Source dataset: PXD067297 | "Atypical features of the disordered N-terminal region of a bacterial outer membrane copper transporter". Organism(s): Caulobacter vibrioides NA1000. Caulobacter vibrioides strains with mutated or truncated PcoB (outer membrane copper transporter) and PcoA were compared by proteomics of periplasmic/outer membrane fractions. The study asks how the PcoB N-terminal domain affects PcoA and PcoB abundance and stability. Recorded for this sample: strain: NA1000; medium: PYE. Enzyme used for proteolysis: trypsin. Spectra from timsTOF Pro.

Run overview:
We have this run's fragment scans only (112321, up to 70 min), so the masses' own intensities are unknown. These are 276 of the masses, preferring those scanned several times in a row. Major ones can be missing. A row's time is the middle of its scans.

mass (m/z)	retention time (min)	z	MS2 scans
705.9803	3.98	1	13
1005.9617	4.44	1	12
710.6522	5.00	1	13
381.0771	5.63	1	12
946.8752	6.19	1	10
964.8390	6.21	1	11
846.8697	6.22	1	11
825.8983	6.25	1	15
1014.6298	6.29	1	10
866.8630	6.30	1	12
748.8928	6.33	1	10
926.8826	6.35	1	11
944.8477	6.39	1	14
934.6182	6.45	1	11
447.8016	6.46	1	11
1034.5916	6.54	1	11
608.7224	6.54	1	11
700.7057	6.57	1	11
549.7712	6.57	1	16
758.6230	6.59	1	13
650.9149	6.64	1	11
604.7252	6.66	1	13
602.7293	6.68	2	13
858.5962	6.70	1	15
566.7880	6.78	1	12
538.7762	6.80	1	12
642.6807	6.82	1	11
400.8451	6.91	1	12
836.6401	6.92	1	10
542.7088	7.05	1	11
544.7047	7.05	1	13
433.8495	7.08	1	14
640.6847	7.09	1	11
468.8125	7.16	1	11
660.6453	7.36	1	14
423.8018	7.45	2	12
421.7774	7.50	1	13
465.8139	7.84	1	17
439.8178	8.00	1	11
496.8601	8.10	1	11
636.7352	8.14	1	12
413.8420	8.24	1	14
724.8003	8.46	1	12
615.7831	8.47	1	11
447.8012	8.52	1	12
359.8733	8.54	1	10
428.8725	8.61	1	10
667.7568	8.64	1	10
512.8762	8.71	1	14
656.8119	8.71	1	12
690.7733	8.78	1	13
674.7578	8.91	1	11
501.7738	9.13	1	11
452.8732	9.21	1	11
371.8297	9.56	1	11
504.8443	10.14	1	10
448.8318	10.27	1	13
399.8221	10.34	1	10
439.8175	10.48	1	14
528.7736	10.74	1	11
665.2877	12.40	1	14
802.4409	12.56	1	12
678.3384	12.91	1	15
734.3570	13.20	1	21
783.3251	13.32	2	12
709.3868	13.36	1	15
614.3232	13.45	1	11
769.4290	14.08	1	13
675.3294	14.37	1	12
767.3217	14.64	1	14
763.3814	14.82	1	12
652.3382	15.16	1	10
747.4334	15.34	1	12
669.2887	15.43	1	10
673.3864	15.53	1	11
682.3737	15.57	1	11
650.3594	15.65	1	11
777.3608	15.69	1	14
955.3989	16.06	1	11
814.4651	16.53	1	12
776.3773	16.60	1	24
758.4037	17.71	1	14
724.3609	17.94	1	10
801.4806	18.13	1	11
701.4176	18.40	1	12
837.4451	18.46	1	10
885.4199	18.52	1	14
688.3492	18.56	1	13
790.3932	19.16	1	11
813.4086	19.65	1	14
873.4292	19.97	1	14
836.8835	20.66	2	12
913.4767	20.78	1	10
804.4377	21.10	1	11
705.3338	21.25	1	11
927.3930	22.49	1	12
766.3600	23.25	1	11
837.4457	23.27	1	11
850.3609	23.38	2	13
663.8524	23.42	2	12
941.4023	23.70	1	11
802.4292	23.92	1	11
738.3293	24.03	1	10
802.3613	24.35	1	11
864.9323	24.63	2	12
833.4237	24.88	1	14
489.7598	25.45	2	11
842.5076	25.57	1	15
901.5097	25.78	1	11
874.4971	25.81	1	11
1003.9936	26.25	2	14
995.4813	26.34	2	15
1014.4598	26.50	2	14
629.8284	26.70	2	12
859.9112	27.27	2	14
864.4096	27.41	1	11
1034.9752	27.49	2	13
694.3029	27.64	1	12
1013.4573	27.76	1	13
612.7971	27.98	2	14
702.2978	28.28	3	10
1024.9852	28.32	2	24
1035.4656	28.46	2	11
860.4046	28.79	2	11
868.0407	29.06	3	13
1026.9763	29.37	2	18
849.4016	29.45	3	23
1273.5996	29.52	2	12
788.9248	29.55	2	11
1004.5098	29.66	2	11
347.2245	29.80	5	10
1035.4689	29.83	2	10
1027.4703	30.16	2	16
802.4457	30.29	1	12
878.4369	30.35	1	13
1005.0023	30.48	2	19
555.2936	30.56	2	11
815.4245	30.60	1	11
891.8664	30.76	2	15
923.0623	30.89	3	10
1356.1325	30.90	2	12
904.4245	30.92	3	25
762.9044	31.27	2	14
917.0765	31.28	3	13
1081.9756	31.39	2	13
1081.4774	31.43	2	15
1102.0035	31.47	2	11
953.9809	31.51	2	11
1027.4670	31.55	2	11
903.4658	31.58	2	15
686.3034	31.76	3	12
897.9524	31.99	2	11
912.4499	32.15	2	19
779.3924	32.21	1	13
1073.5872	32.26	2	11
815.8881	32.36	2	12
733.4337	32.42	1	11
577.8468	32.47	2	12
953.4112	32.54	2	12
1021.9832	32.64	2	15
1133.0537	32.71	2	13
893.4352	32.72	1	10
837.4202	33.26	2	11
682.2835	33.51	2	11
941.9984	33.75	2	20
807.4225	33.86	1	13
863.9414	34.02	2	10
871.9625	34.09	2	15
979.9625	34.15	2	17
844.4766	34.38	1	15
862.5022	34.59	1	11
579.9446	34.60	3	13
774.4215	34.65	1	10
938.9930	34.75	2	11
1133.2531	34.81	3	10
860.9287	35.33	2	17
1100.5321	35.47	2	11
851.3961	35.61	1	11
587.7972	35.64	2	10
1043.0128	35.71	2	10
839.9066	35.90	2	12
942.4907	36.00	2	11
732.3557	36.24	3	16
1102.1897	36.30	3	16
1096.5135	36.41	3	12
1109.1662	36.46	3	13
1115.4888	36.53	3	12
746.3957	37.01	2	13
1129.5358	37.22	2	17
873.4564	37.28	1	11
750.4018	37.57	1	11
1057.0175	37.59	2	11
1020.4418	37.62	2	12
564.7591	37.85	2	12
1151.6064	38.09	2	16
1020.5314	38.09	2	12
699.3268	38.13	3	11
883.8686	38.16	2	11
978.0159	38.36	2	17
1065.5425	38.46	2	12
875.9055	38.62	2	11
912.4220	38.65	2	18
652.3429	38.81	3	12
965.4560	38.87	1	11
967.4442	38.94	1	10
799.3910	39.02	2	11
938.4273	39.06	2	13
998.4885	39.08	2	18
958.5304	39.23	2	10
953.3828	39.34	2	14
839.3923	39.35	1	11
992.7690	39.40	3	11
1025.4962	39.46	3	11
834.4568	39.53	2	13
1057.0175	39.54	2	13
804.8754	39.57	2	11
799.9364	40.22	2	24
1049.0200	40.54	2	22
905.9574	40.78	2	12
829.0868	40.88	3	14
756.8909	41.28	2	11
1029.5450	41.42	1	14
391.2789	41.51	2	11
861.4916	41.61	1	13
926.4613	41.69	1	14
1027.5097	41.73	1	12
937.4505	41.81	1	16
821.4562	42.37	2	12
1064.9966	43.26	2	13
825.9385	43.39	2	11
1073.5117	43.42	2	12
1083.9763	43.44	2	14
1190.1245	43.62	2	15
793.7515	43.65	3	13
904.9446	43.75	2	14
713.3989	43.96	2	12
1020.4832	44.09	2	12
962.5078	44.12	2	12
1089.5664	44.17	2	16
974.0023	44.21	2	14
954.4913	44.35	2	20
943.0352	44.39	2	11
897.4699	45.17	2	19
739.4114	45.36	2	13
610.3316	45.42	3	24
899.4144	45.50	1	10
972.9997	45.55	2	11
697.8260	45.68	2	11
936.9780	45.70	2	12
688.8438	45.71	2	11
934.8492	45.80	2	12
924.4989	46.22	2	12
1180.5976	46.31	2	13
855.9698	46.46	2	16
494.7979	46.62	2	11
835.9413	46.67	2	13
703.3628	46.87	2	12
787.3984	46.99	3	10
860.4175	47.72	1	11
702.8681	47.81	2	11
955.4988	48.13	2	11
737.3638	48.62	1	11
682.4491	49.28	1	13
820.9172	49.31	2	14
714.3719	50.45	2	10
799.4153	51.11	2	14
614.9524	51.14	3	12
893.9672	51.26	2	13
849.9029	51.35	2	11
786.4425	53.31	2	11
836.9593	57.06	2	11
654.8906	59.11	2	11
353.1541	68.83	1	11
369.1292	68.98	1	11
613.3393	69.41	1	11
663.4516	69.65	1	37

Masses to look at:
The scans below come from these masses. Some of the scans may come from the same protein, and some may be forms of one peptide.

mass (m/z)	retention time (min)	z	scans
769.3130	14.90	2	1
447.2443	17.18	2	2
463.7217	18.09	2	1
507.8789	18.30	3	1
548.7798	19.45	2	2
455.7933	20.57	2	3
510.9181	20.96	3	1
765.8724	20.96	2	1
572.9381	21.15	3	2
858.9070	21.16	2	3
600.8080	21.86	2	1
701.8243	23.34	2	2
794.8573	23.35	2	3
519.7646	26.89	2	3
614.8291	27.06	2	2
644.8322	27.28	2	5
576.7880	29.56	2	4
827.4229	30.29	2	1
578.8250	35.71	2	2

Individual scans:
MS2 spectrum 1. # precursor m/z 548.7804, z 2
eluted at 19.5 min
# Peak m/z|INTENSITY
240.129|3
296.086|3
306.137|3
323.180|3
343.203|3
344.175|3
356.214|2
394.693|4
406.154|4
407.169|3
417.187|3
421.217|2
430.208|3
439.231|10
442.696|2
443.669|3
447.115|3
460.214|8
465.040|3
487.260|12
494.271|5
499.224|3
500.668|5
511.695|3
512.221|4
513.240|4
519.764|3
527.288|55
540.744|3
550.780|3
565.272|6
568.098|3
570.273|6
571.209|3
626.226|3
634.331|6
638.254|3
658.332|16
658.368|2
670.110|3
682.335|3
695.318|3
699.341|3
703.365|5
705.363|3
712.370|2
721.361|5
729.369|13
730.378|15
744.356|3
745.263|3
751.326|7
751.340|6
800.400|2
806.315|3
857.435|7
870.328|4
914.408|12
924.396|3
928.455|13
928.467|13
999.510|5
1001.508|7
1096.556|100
Peak assignments:
y3 +APR 343.203
y5 +PS 527.288
y6 +M 658.332
y7 +A 729.369
y8 +Q 857.435
y9 +A 928.467
y10 +A 999.510
b5 439.231
b6 +M 570.273
b5-H2O 421.217
prec 1096.556
Shortlist: {"PAAQAMPSAPR": "confident, 99%"}
From: Cell cycle regulatory protein GcrA (gcrA, A0A0H3C9J4)

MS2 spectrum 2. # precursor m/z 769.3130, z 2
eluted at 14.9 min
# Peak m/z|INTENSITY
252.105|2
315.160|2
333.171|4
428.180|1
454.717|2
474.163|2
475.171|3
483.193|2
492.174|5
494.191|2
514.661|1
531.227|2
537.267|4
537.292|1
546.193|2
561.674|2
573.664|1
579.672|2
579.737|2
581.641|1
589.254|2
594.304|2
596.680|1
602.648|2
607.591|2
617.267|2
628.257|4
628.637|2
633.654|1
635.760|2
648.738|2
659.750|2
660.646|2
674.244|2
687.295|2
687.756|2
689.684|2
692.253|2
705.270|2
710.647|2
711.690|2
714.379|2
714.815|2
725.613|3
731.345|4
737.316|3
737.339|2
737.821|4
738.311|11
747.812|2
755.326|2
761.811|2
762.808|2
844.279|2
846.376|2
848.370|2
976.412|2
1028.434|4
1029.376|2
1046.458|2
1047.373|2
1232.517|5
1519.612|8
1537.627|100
Peak assignments:
y3 +EGK 333.171
y5 +GF 537.267
y7 +GH 731.345
y8 +D 846.376
y10 +AE 1046.458
y12 +GE 1232.517
b5 492.174
b7 +AE 692.253
y10-H2O 1028.434
y11-NH3(2+) 579.737
b5-CH4SO 428.180
b5-H2O 474.163
b7-CH4SO 628.257
b7-H2O 674.244
prec-CH4SO(2+) 737.316
prec 1537.627
prec-CH4SO(2+) isotope 737.821
Shortlist: {"TGM(ox)GEAEDGHGFEGK": "fairly confident, 90%"}
From: Fructose-1,6-bisphosphate aldolase (CCNA_03360, A0A0H3CBD8)

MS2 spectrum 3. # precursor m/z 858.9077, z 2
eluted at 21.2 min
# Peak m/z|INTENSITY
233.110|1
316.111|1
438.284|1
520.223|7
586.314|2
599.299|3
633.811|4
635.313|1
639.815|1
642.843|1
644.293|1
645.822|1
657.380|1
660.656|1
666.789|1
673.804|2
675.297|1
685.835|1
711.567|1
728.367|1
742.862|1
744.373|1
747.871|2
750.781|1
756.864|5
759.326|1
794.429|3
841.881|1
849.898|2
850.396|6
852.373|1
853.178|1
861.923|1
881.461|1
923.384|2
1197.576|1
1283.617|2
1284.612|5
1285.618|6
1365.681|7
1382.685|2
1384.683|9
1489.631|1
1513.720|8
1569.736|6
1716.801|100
Peak assignments:
y5 520.223
y9 923.384
y14 1489.631
b6 657.380
b7 +H 794.429
b8 +S 881.461
b11 +C(cam)GV 1197.576
b11(2+) 599.299
b12 +S 1284.612
b14(2+) +VE 756.864
b15 +G 1569.736
y3-H2O 316.111
b12-H2O(2+) 633.811
b13-H2O 1365.681
prec-H2O(2+) 849.898
prec-NH3(2+) 850.396
prec 1716.801
b12 isotope 1285.618
Shortlist: {"KVVQMAHSC(cam)GVSVEGE": "confident, 99%"}
From: Fructose-1,6-bisphosphate aldolase (CCNA_03360, A0A0H3CBD8)

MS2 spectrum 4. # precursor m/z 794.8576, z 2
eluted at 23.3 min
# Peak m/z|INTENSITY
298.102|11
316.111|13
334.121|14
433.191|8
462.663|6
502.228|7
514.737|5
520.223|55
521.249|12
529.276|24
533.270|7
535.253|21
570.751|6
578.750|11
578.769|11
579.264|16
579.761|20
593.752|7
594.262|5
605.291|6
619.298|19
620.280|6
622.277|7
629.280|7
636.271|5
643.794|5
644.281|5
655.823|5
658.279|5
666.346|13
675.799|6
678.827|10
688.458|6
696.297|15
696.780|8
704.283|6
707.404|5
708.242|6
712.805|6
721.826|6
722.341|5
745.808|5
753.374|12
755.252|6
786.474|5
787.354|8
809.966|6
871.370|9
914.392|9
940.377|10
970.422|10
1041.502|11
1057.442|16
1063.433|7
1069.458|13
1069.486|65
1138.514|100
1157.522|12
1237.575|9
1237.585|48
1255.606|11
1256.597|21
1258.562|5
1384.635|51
Against scan 3, the neutral mass is about 128.10 Da lighter. Recurring here: that scan's y5. Moved by the same mass, divided by the ion's charge: scan 3's b6 to 529.276 (b5 here), b8 to 753.374 (b7 here), b11 to 1069.486 (b10 here), b11(2+) to 535.253 (b10(2+) here).
Peak assignments:
y3 +EGE 334.121
y4 +V 433.191
y5 +S 520.223
y6 +V 619.298
b5 529.276
b6 +H 666.346
b7 +S 753.374
b9 +C(cam)G 970.422
b10 +V 1069.486
b10(2+) 535.253
b11(2+) +S 578.769
b12 +V 1255.606
b13 +E 1384.635
y3-H2O 316.111
b11-H2O 1138.514
b12-H2O 1237.585
b14-NH3(2+) 712.805
a10 1041.502
Shortlist: {"VVQMAHSC(cam)GVSVEGE": "confident, 99%"}
From: Fructose-1,6-bisphosphate aldolase (CCNA_03360, A0A0H3CBD8)

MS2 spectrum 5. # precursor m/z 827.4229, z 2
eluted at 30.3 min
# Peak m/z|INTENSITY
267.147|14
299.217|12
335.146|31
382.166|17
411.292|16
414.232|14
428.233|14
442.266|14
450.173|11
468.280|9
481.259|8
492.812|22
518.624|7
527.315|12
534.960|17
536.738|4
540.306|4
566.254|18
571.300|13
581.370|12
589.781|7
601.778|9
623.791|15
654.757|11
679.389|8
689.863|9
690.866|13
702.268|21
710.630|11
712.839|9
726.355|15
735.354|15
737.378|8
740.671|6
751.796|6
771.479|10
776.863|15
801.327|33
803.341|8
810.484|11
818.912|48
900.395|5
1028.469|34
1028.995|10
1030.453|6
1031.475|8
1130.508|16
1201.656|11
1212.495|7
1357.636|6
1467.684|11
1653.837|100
Peak assignments:
y2 +C(cam)R 335.146
y3 +D 450.173
y5 +DH 702.268
y6 +V 801.327
y7 +V 900.395
y9 +GA 1028.469
y13(2+) 735.354
b4 411.292
y13-H2O(2+) 726.355
prec-NH3(2+) 818.912
prec 1653.837
IINT internal 442.266
Shortlist: {"LAIINTGAVVDHDC(cam)R": "fairly confident, 90%", "LAILNTGAVVDHDC(cam)R": "doubtful, 10%"}
Mass alone cannot separate the I and L versions.
From: UDP-perosamine 4-acetyl transferase PerB (perB, A0A0H3C781)

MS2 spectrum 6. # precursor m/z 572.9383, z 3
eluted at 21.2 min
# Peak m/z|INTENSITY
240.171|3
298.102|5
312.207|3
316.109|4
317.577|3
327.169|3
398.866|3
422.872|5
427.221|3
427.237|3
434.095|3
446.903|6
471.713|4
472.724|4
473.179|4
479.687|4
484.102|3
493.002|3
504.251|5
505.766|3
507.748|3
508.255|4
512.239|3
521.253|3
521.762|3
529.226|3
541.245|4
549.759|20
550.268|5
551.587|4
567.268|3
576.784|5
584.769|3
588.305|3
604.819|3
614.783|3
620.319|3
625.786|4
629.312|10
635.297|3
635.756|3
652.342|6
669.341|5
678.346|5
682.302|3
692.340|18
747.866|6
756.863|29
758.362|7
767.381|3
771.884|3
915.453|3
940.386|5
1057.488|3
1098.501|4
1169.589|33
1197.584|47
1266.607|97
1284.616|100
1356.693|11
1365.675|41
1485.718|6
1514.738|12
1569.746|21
Peak assignments:
b9(2+) 521.253
b10 +G 1098.501
b10(2+) 549.759
b11 +V 1197.584
b12 +S 1284.616
b13(2+) +V 692.340
b14(2+) +E 756.863
b15 +G 1569.746
y3-H2O 316.109
b9-H2O(2+) 512.239
b10-NH3(2+) 541.245
b12-H2O 1266.607
b13-H2O 1365.675
b14-H2O(2+) 747.866
a11 1169.589
prec-NH3(3+) 567.268
Shortlist: {"KVVQMAHSC(cam)GVSVEGE": "doubtful, 35%"}
From: Fructose-1,6-bisphosphate aldolase (CCNA_03360, A0A0H3CBD8), if the peptide is right

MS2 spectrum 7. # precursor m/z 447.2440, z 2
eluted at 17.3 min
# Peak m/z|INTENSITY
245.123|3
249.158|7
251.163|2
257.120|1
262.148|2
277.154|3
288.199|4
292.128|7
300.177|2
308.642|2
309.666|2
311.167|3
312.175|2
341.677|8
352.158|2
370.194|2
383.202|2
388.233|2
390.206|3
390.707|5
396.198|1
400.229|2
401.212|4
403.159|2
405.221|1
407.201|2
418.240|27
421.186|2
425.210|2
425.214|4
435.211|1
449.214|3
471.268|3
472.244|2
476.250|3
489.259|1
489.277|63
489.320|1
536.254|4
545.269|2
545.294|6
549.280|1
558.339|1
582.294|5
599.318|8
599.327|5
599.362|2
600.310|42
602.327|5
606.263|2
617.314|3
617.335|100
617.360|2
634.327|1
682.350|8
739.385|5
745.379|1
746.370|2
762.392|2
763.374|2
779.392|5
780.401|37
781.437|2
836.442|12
Peak assignments:
y2 +SR 262.148
y4 +GV 418.240
y5 +A 489.277
y6 +Q 617.335
y7 +Y 780.401
y7(2+) 390.707
b2 +LY 277.154
b4 +QA 476.250
y2-NH3 245.123
y4-H2O 400.229
y4-NH3 401.212
y5-H2O 471.268
y5-NH3 472.244
y6-H2O 599.327
y6-NH3 600.310
y7-H2O 762.392
y7-NH3 763.374
a2 249.158
YQ internal 292.128
Shortlist: {"LYQAGVSR": "confident, 99%"}
From: Small ribosomal subunit protein uS3 (rpsC, B8H4E0)

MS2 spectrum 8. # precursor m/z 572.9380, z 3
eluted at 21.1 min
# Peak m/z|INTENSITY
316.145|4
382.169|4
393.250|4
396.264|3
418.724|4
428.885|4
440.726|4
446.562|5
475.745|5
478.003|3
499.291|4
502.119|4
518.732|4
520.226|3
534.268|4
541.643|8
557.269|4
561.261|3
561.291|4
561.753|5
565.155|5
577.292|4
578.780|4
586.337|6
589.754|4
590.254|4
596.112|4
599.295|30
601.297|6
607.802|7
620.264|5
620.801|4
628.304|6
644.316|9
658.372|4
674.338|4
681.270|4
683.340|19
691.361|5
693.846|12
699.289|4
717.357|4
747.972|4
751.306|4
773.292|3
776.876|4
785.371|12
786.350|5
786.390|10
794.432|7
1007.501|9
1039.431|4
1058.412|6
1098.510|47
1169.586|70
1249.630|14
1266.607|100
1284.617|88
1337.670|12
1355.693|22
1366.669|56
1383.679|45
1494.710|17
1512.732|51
The same neutral mass as scan 3, at another charge and at about the same time. Recurring here: scan 3's b7, b11(2+), b12 and y5.
Peak assignments:
y5 520.226
b5 586.337
b7 +AH 794.432
b10 +SC(cam)G 1098.510
b11(2+) +V 599.295
b12 +S 1284.617
b13 +V 1383.679
b14 +E 1512.732
b15(2+) +G 785.371
y15-NH3(2+) 786.350
b12-H2O 1266.607
b13-NH3 1366.669
b13-H2O(2+) 683.340
b14-H2O 1494.710
b15-NH3(2+) 776.876
a13 1355.693
Shortlist: {"KVVQMAHSC(cam)GVSVEGE": "fairly confident, 95%"}
From: Fructose-1,6-bisphosphate aldolase (CCNA_03360, A0A0H3CBD8)

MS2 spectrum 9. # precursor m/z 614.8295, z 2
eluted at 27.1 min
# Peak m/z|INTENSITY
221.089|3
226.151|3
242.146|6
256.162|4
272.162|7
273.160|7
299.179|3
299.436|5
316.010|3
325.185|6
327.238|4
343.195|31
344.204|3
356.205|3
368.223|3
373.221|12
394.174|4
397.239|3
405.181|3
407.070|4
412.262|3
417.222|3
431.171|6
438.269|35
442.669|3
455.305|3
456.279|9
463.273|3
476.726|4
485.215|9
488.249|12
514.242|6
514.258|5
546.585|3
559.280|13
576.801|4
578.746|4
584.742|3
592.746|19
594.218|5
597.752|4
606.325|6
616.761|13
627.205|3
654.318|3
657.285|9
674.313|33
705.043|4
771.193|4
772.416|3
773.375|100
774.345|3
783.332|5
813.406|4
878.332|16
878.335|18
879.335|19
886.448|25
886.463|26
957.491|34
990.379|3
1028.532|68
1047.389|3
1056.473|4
Peak assignments:
y3 +PTR 373.221
y4 +D 488.249
y5 +A 559.280
y6 +D 674.313
y7 +V 773.375
y8 +I 886.463
y9 +A 957.491
y10 +A 1028.532
b3 +TVA 272.162
b4 +A 343.195
b5 +I 456.279
y6-NH3 657.285
b4-H2O 325.185
b5-H2O 438.269
prec-NH3(2+) 606.325
Shortlist: {"TVAAIVDADPTR": "confident, 99%"}
From: UDP-perosamine 4-acetyl transferase PerB (perB, A0A0H3C781)

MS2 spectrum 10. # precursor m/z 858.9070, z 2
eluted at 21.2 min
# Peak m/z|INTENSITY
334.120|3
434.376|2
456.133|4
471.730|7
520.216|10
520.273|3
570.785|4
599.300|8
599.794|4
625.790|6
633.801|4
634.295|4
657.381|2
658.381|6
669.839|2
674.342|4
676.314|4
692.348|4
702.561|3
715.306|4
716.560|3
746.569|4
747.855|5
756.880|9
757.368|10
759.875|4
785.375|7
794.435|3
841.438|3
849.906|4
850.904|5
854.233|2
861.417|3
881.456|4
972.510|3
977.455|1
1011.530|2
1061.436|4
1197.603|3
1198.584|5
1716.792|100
Same precursor as scan 3 and at about the same time. The peaks in common include that scan's b6, b7, b8, b11(2+), b14(2+) and y5.
Peak assignments:
y3 +EGE 334.120
y5 +SV 520.216
y7 +GV 676.314
b6 657.381
b7 +H 794.435
b8 +S 881.456
b11 +C(cam)GV 1197.603
b11(2+) 599.300
b13(2+) +SV 692.348
b14(2+) +E 756.880
b15(2+) +G 785.375
b12-H2O(2+) 633.801
b12-NH3(2+) 634.295
b14-H2O(2+) 747.855
prec-H2O(2+) 849.906
Shortlist: {"KVVQMAHSC(cam)GVSVEGE": "confident, 99%"}
From: Fructose-1,6-bisphosphate aldolase (CCNA_03360, A0A0H3CBD8)

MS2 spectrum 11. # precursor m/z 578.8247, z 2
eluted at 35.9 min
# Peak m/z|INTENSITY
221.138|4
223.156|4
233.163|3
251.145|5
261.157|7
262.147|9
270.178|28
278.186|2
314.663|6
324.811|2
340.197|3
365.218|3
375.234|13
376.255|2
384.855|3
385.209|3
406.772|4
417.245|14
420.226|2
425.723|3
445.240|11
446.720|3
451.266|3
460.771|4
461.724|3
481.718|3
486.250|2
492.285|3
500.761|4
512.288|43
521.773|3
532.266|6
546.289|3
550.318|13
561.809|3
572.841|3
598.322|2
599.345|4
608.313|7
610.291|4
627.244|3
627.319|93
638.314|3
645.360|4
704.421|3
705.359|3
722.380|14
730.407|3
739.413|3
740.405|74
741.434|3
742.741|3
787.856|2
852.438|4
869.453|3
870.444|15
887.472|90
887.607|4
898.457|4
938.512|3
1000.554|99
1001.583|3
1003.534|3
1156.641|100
Peak assignments:
y2 +SR 262.147
y3 +L 375.234
y4 +H 512.288
y5 +D 627.319
y6 +I 740.405
y7 +F 887.472
y8 +L 1000.554
y9(2+) +V 550.318
b3 +GVL 270.178
b4 +F 417.245
b6 +ID 645.360
y5-NH3 610.291
y7-H2O 869.453
y7-NH3 870.444
prec 1156.641
LF-CO internal 233.163
LF internal 261.157
Shortlist: {"GVLFIDHLSR": "confident, 99%"}
From: Peptide deformylase (def, B8GYE3)

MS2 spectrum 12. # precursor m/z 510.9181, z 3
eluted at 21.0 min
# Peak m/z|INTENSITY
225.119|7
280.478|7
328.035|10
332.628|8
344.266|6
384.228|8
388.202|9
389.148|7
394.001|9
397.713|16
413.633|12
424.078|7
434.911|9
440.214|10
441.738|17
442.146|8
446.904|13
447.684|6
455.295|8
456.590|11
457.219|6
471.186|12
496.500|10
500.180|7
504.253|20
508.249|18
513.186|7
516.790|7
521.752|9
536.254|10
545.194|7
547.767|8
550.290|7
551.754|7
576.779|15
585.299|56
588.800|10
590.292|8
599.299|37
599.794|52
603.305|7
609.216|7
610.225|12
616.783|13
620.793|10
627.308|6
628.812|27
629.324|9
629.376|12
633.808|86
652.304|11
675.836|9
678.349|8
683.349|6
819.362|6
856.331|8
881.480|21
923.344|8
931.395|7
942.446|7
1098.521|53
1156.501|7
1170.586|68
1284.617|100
Peak assignments:
y12(2+) 652.304
b4 455.295
b8 881.480
b10 +C(cam)G 1098.521
b11(2+) +V 599.299
b12 +S 1284.617
b11-H2O(2+) 590.292
b12-H2O(2+) 633.808
b13-H2O(2+) 683.349
Shortlist: {"KVVQMAHSC(cam)GVSVE": "doubtful, 30%"}
From: Fructose-1,6-bisphosphate aldolase (CCNA_03360, A0A0H3CBD8), if the peptide is right

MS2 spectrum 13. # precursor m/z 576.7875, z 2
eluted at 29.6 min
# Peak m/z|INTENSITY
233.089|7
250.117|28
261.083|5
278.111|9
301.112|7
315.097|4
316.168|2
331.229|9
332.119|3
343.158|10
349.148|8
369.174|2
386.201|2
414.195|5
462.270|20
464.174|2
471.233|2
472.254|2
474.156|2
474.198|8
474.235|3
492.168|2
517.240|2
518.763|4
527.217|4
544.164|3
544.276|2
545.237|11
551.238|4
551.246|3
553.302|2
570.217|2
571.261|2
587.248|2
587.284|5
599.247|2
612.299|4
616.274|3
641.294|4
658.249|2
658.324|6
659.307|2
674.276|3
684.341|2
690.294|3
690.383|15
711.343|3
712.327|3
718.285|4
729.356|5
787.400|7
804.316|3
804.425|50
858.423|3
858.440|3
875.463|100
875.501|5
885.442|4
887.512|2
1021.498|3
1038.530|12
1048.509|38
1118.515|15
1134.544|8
Peak assignments:
y3 +LAK 331.229
y4 +M 462.270
y6 +DI 690.383
y7 +N 804.425
y8 +A 875.463
y9 +Y 1038.530
b2 +NY 278.111
b3 +A 349.148
y7-NH3 787.400
y8-NH3 858.440
y9-NH3 1021.498
b2-NH3 261.083
b3-NH3 332.119
b6-NH3 674.276
b7-H2O 804.316
a2 250.117
AND internal 301.112
MLA internal 316.168
NDI internal 343.158
ANDI internal 414.195
YAND internal 464.174
NDIM internal 474.198
Shortlist: {"NYANDIMLAK": "confident, 99%"}
From: Fructose-1,6-bisphosphate aldolase (CCNA_03360, A0A0H3CBD8)

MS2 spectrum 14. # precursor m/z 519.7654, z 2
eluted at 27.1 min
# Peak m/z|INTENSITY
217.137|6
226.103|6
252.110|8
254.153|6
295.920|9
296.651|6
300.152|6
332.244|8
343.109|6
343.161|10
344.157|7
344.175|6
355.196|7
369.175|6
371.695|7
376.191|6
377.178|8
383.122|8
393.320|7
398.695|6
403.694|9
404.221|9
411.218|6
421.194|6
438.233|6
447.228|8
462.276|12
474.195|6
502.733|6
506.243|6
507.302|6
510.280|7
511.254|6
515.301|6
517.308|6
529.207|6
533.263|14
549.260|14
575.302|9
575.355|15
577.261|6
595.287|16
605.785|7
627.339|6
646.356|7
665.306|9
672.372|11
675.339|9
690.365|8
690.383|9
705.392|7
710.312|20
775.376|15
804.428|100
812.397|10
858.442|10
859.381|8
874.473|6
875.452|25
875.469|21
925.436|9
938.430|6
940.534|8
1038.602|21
Relative to scan 13, this peptide measures about 114.04 Da lighter. Shared peaks include that scan's y4, y6, y7 and y8.
Peak assignments:
y4 462.276
y5 +I 575.355
y6 +D 690.383
y7 +N 804.428
y8 +A 875.469
y8(2+) 438.233
b5 577.261
y6-H2O 672.372
y8-NH3 858.442
prec-NH3(2+) 511.254
NDI internal 343.161
Shortlist: {"YANDIMLAK": "confident, 99%"}
From: Fructose-1,6-bisphosphate aldolase (CCNA_03360, A0A0H3CBD8)

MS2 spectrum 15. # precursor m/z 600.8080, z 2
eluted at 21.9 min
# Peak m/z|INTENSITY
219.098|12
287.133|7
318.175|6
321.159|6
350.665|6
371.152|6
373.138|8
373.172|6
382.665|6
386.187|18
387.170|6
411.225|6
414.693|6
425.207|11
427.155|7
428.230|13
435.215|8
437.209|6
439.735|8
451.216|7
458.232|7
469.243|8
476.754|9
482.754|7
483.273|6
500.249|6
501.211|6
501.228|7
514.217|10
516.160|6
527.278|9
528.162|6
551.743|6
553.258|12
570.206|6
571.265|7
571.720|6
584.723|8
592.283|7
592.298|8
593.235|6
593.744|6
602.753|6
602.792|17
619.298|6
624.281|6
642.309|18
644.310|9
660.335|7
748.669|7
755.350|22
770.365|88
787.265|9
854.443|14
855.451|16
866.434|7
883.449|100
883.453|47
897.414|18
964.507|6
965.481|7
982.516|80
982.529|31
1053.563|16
Peak assignments:
y2 +AE 219.098
b5 571.265
b6 +A 642.309
b7 +Q 770.365
b8 +L 883.453
b9 +V 982.516
b10 +A 1053.563
b10(2+) 527.278
b5-H2O 553.258
b8-NH3 866.434
b9-H2O 964.507
b9-NH3 965.481
b9-H2O(2+) 482.754
a8 855.451
prec-NH3(2+) 592.298
PETDA internal 514.217
Shortlist: {"KPETDAQLVAE": "confident, 99%"}
From: Small ribosomal subunit protein uS3 (rpsC, B8H4E0)

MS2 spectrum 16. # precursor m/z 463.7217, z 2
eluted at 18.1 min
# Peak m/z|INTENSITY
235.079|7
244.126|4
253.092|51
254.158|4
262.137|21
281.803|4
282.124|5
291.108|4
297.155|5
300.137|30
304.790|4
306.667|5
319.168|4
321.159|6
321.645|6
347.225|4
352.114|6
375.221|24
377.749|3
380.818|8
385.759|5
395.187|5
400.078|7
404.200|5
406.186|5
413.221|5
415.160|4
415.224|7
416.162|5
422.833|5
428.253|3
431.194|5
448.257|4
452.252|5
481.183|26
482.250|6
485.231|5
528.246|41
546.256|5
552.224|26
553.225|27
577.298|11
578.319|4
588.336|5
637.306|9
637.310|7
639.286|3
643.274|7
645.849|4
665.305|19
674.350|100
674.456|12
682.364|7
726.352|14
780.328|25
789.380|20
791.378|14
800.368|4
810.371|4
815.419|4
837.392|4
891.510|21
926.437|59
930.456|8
Peak assignments:
y2 +DK 262.137
y3 +L 375.221
y5 +MA 577.298
y6 +P 674.350
y7 +D 789.380
y7(2+) 395.187
b2 +HD 253.092
b4 +PM 481.183
b5 +A 552.224
b6 +L 665.305
b7 +D 780.328
y2-H2O 244.126
y4-H2O 428.253
b2-H2O 235.079
a6 637.310
prec 926.437
PMA internal 300.137
PMAL internal 413.221
DPMA internal 415.160
MALD internal 431.194
PMALD internal 528.246
Shortlist: {"HDPMALDK": "confident, 99%"}
From: Small ribosomal subunit protein uS3 (rpsC, B8H4E0)

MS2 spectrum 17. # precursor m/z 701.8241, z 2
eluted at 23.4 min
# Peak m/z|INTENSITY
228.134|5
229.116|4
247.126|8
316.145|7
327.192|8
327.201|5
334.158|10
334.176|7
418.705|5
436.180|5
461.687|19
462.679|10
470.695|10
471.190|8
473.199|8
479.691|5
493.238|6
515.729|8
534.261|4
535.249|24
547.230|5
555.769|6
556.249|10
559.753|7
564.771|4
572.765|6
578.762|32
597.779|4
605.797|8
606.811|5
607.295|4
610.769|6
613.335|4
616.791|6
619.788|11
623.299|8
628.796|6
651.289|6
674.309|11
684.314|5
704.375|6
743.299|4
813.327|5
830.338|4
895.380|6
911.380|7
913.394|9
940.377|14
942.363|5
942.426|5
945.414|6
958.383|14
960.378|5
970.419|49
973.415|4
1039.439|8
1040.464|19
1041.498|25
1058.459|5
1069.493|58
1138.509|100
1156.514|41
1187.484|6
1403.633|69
Against scan 4, the neutral mass is about 186.07 Da lighter. The peaks in common include scan 4's b9, b10, b10(2+) and b11(2+). Moved by the same mass: that scan's y4 to 247.126 (y2 here), y5 to 334.158 (y3 here).
Peak assignments:
y2 +VE 247.126
y3 +S 334.158
y9 945.414
y9(2+) 473.199
b3 +VVQ 327.201
b8 913.394
b9 +G 970.419
b10 +V 1069.493
b10(2+) 535.249
b11 +S 1156.514
b11(2+) 578.762
y2-H2O 229.116
y3-H2O 316.145
y11-NH3 1187.484
b8-H2O 895.380
b11-H2O 1138.509
b12-NH3(2+) 619.788
a9 942.426
VQ internal 228.134
Shortlist: {"VVQMAHSC(cam)GVSVE": "confident, 99%"}
From: Fructose-1,6-bisphosphate aldolase (CCNA_03360, A0A0H3CBD8)

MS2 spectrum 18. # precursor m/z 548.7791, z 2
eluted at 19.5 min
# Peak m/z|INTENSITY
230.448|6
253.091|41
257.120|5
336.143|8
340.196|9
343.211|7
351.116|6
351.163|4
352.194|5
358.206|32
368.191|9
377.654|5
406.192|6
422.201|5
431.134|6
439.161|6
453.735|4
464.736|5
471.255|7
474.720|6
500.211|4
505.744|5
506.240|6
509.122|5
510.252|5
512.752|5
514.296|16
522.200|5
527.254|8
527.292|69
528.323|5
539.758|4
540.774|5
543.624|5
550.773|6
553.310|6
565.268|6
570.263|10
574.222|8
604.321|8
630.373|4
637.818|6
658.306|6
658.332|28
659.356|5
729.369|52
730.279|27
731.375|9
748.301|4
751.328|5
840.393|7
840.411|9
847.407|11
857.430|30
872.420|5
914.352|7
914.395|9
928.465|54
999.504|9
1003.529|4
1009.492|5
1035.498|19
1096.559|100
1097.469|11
The same precursor as scan 1 and at about the same time. Shared peaks include scan 1's b6, y3, y5, y6, y7, y8, y9 and y10.
Peak assignments:
y3 +APR 343.211
y5 +PS 527.292
y6 +M 658.332
y7 +A 729.369
y8 +Q 857.430
y9 +A 928.465
y9(2+) 464.736
y10 +A 999.504
b4 368.191
b6 +AM 570.263
b4-NH3 351.163
b5-NH3 422.201
a4 340.196
prec 1096.559
Shortlist: {"PAAQAMPSAPR": "confident, 99%"}
From: Cell cycle regulatory protein GcrA (gcrA, A0A0H3C9J4)

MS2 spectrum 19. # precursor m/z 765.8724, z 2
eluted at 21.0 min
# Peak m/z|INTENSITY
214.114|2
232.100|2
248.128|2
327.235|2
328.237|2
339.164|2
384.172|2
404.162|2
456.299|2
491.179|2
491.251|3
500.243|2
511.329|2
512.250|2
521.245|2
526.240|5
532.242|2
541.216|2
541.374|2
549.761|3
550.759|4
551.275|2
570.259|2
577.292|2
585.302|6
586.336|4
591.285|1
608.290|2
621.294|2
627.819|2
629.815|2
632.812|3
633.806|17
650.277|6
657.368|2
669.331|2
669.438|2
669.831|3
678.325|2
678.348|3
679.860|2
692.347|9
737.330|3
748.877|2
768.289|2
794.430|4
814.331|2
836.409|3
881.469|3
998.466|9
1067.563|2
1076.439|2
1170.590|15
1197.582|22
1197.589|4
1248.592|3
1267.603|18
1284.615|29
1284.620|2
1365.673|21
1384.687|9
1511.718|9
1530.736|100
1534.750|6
Against scan 8, this peptide measures about 186.06 Da lighter. The peaks in common include scan 8's b5, b7 and b12. Moved by the same mass, divided by the ion's charge: scan 8's b15(2+) to 692.347 (b13(2+) here).
Peak assignments:
y6 650.277
y10 1076.439
b3 +KVV 327.235
b5 +QM 586.336
b6 +A 657.368
b7 +H 794.430
b8 +S 881.469
b9(2+) +C(cam) 521.245
b10(2+) +G 549.761
b11 +V 1197.589
b12 +S 1284.620
b13(2+) +V 692.347
b9-H2O(2+) 512.250
b12-NH3 1267.603
b12-H2O(2+) 633.806
b13-H2O 1365.673
prec 1530.736
Shortlist: {"KVVQMAHSC(cam)GVSVE": "confident, 99%"}
From: Fructose-1,6-bisphosphate aldolase (CCNA_03360, A0A0H3CBD8)

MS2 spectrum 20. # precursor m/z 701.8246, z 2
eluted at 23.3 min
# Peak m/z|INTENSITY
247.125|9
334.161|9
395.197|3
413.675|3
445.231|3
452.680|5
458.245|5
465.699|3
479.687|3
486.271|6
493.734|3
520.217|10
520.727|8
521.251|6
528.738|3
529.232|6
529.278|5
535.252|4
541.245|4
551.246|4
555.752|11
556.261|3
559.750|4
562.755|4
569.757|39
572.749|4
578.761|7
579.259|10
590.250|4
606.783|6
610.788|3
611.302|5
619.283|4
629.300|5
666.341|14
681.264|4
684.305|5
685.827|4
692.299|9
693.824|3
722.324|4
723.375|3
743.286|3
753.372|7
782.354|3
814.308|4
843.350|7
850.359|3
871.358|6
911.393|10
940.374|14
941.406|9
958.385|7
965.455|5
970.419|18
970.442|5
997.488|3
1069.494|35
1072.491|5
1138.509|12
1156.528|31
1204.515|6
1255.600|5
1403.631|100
Same precursor as scan 17 and at about the same time. Recurring here: that scan's b9, b10, b10(2+), b11, b11(2+), y2 and y3.
Peak assignments:
y2 +VE 247.125
y3 +S 334.161
y11 1204.515
b4 458.245
b5 +A 529.278
b6 +H 666.341
b7 +S 753.372
b9 +C(cam)G 970.419
b10 +V 1069.494
b10(2+) 535.252
b11 +S 1156.528
b11(2+) 578.761
b12 +V 1255.600
b11-H2O 1138.509
b11-H2O(2+) 569.757
b12-H2O(2+) 619.283
Shortlist: {"VVQMAHSC(cam)GVSVE": "confident, 99%"}
From: Fructose-1,6-bisphosphate aldolase (CCNA_03360, A0A0H3CBD8)

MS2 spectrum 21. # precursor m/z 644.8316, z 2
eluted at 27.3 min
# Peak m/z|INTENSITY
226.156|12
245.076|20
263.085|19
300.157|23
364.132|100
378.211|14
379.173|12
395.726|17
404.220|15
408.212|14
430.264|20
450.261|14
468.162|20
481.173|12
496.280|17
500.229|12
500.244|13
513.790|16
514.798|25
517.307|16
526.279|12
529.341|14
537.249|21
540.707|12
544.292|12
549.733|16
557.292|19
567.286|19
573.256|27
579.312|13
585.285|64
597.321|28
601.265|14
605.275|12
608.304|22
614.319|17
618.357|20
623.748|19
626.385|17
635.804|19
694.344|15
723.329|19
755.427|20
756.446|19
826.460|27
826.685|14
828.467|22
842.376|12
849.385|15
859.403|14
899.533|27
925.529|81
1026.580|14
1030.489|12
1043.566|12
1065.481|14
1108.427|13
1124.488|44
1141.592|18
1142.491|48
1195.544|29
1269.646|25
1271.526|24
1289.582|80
Peak assignments:
y2 +DE 263.085
y3 +T 364.132
y8 859.403
b4 430.264
b6 +PV 626.385
b7 +E 755.427
b7(2+) 378.211
b8 +A 826.460
b9 +V 925.529
b10 +T 1026.580
b10(2+) 513.790
b11 +D 1141.592
y2-H2O 245.076
PVEAVT internal 597.321
Shortlist: {"KISTPVEAVTDE": "confident, 99%"}
From: Peptide deformylase (def, B8GYE3)

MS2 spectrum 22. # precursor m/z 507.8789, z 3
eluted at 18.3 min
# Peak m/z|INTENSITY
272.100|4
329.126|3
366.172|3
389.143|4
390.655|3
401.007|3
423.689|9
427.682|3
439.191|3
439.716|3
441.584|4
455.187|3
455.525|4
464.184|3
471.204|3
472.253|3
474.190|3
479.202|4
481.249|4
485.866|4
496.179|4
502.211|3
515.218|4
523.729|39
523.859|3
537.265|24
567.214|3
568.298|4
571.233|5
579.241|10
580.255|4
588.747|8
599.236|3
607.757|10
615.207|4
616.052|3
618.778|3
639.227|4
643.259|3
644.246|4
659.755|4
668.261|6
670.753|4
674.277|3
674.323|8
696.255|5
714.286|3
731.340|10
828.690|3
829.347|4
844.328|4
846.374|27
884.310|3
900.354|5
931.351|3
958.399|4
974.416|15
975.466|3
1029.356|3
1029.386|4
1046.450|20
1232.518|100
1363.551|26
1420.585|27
Compared with scan 2, the neutral mass is about 16.00 Da lighter. Recurring here: scan 2's y5, y7, y8, y10 and y12.
Peak assignments:
y5 537.265
y6 +H 674.323
y7 +G 731.340
y7(2+) 366.172
y8 +D 846.374
y8(2+) 423.689
y10 +AE 1046.450
y10(2+) 523.729
y12 +GE 1232.518
y13 +M 1363.551
y13(3+) 455.187
y14 +G 1420.585
b13(2+) 659.755
y8-NH3 829.347
y9-NH3 958.399
y9-H2O(2+) 479.202
y10-NH3(2+) 515.218
y11-H2O(2+) 579.241
y12-H2O(2+) 607.757
b4-H2O 329.126
prec-NH3(3+) 502.211
y13(3+) isotope 455.525
Shortlist: {"TGMGEAEDGHGFEGK": "confident, 99%"}
From: Fructose-1,6-bisphosphate aldolase (CCNA_03360, A0A0H3CBD8)

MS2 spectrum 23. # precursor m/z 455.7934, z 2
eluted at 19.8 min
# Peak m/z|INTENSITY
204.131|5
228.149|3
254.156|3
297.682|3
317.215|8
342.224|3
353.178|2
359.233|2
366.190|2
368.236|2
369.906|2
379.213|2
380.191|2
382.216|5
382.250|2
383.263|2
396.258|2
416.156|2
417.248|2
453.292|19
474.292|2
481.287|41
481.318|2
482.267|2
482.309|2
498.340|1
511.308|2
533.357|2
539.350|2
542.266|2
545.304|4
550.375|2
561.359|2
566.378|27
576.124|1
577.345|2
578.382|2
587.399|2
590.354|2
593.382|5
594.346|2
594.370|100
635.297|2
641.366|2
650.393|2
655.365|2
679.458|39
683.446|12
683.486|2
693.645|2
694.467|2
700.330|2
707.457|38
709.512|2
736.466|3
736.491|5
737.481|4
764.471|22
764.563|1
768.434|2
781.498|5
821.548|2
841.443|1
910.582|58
Peak assignments:
y2 +GK 204.131
y3 +I 317.215
y7 683.446
y7(2+) 342.224
b2 +AR 228.149
b4 +PG 382.216
b5 +V 481.287
b6 +I 594.370
b7 +I 707.457
b8 +G 764.471
b6-NH3 577.345
a5 453.292
a6 566.378
a7 679.458
prec 910.582
GVII internal 383.263
Shortlist: {"ARPGVIIGK": "confident, 98%"}
From: Small ribosomal subunit protein uS3 (rpsC, B8H4E0)

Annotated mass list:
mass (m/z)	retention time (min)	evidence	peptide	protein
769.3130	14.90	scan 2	TGM(ox)GEAEDGHGFEGK	Fructose-1,6-bisphosphate aldolase (A0A0H3CBD8)
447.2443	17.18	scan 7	LYQAGVSR	rpsC
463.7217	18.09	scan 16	HDPMALDK	rpsC
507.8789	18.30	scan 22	TGMGEAEDGHGFEGK	Fructose-1,6-bisphosphate aldolase (A0A0H3CBD8)
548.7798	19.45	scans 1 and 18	PAAQAMPSAPR	gcrA
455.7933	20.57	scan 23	ARPGVIIGK	rpsC
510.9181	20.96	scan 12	KVVQMAHSC(cam)GVSVE (only a guess)	Fructose-1,6-bisphosphate aldolase (A0A0H3CBD8), if the peptide is right
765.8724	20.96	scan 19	KVVQMAHSC(cam)GVSVE	Fructose-1,6-bisphosphate aldolase (A0A0H3CBD8)
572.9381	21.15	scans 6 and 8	KVVQMAHSC(cam)GVSVEGE	Fructose-1,6-bisphosphate aldolase (A0A0H3CBD8)
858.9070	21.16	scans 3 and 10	KVVQMAHSC(cam)GVSVEGE	Fructose-1,6-bisphosphate aldolase (A0A0H3CBD8)
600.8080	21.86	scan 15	KPETDAQLVAE	rpsC
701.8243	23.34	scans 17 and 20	VVQMAHSC(cam)GVSVE	Fructose-1,6-bisphosphate aldolase (A0A0H3CBD8)
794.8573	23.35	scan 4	VVQMAHSC(cam)GVSVEGE	Fructose-1,6-bisphosphate aldolase (A0A0H3CBD8)
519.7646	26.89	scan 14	YANDIMLAK	Fructose-1,6-bisphosphate aldolase (A0A0H3CBD8)
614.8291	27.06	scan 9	TVAAIVDADPTR	perB
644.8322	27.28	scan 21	KISTPVEAVTDE	def
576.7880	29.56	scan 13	NYANDIMLAK	Fructose-1,6-bisphosphate aldolase (A0A0H3CBD8)
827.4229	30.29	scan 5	LAIINTGAVVDHDC(cam)R	perB
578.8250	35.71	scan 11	GVLFIDHLSR	def

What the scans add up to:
- Scans 2, 3, 4, 8, 10, 13, 14, 17, 19, 20 and 22: 7 peptides of Fructose-1,6-bisphosphate aldolase (CCNA_03360, A0A0H3CBD8). These scans cover residues 55-64, 127-142 and 151-165 of its 363 residues. Scans 6 and 12 may belong here too.
- Scans 5 and 9: 2 peptides of UDP-perosamine 4-acetyl transferase PerB (perB, A0A0H3C781). These scans cover residues 32-43 and 130-144 of its 215 residues.
- Scans 7, 15, 16 and 23: 4 peptides of Small ribosomal subunit protein uS3 (rpsC, B8H4E0). These scans cover residues 47-54, 71-79, 108-118 and 210-217 of its 250 residues.
- Scans 11 and 21: 2 peptides of Peptide deformylase (def, B8GYE3). These scans cover residues 20-31 and 147-156 of its 173 residues.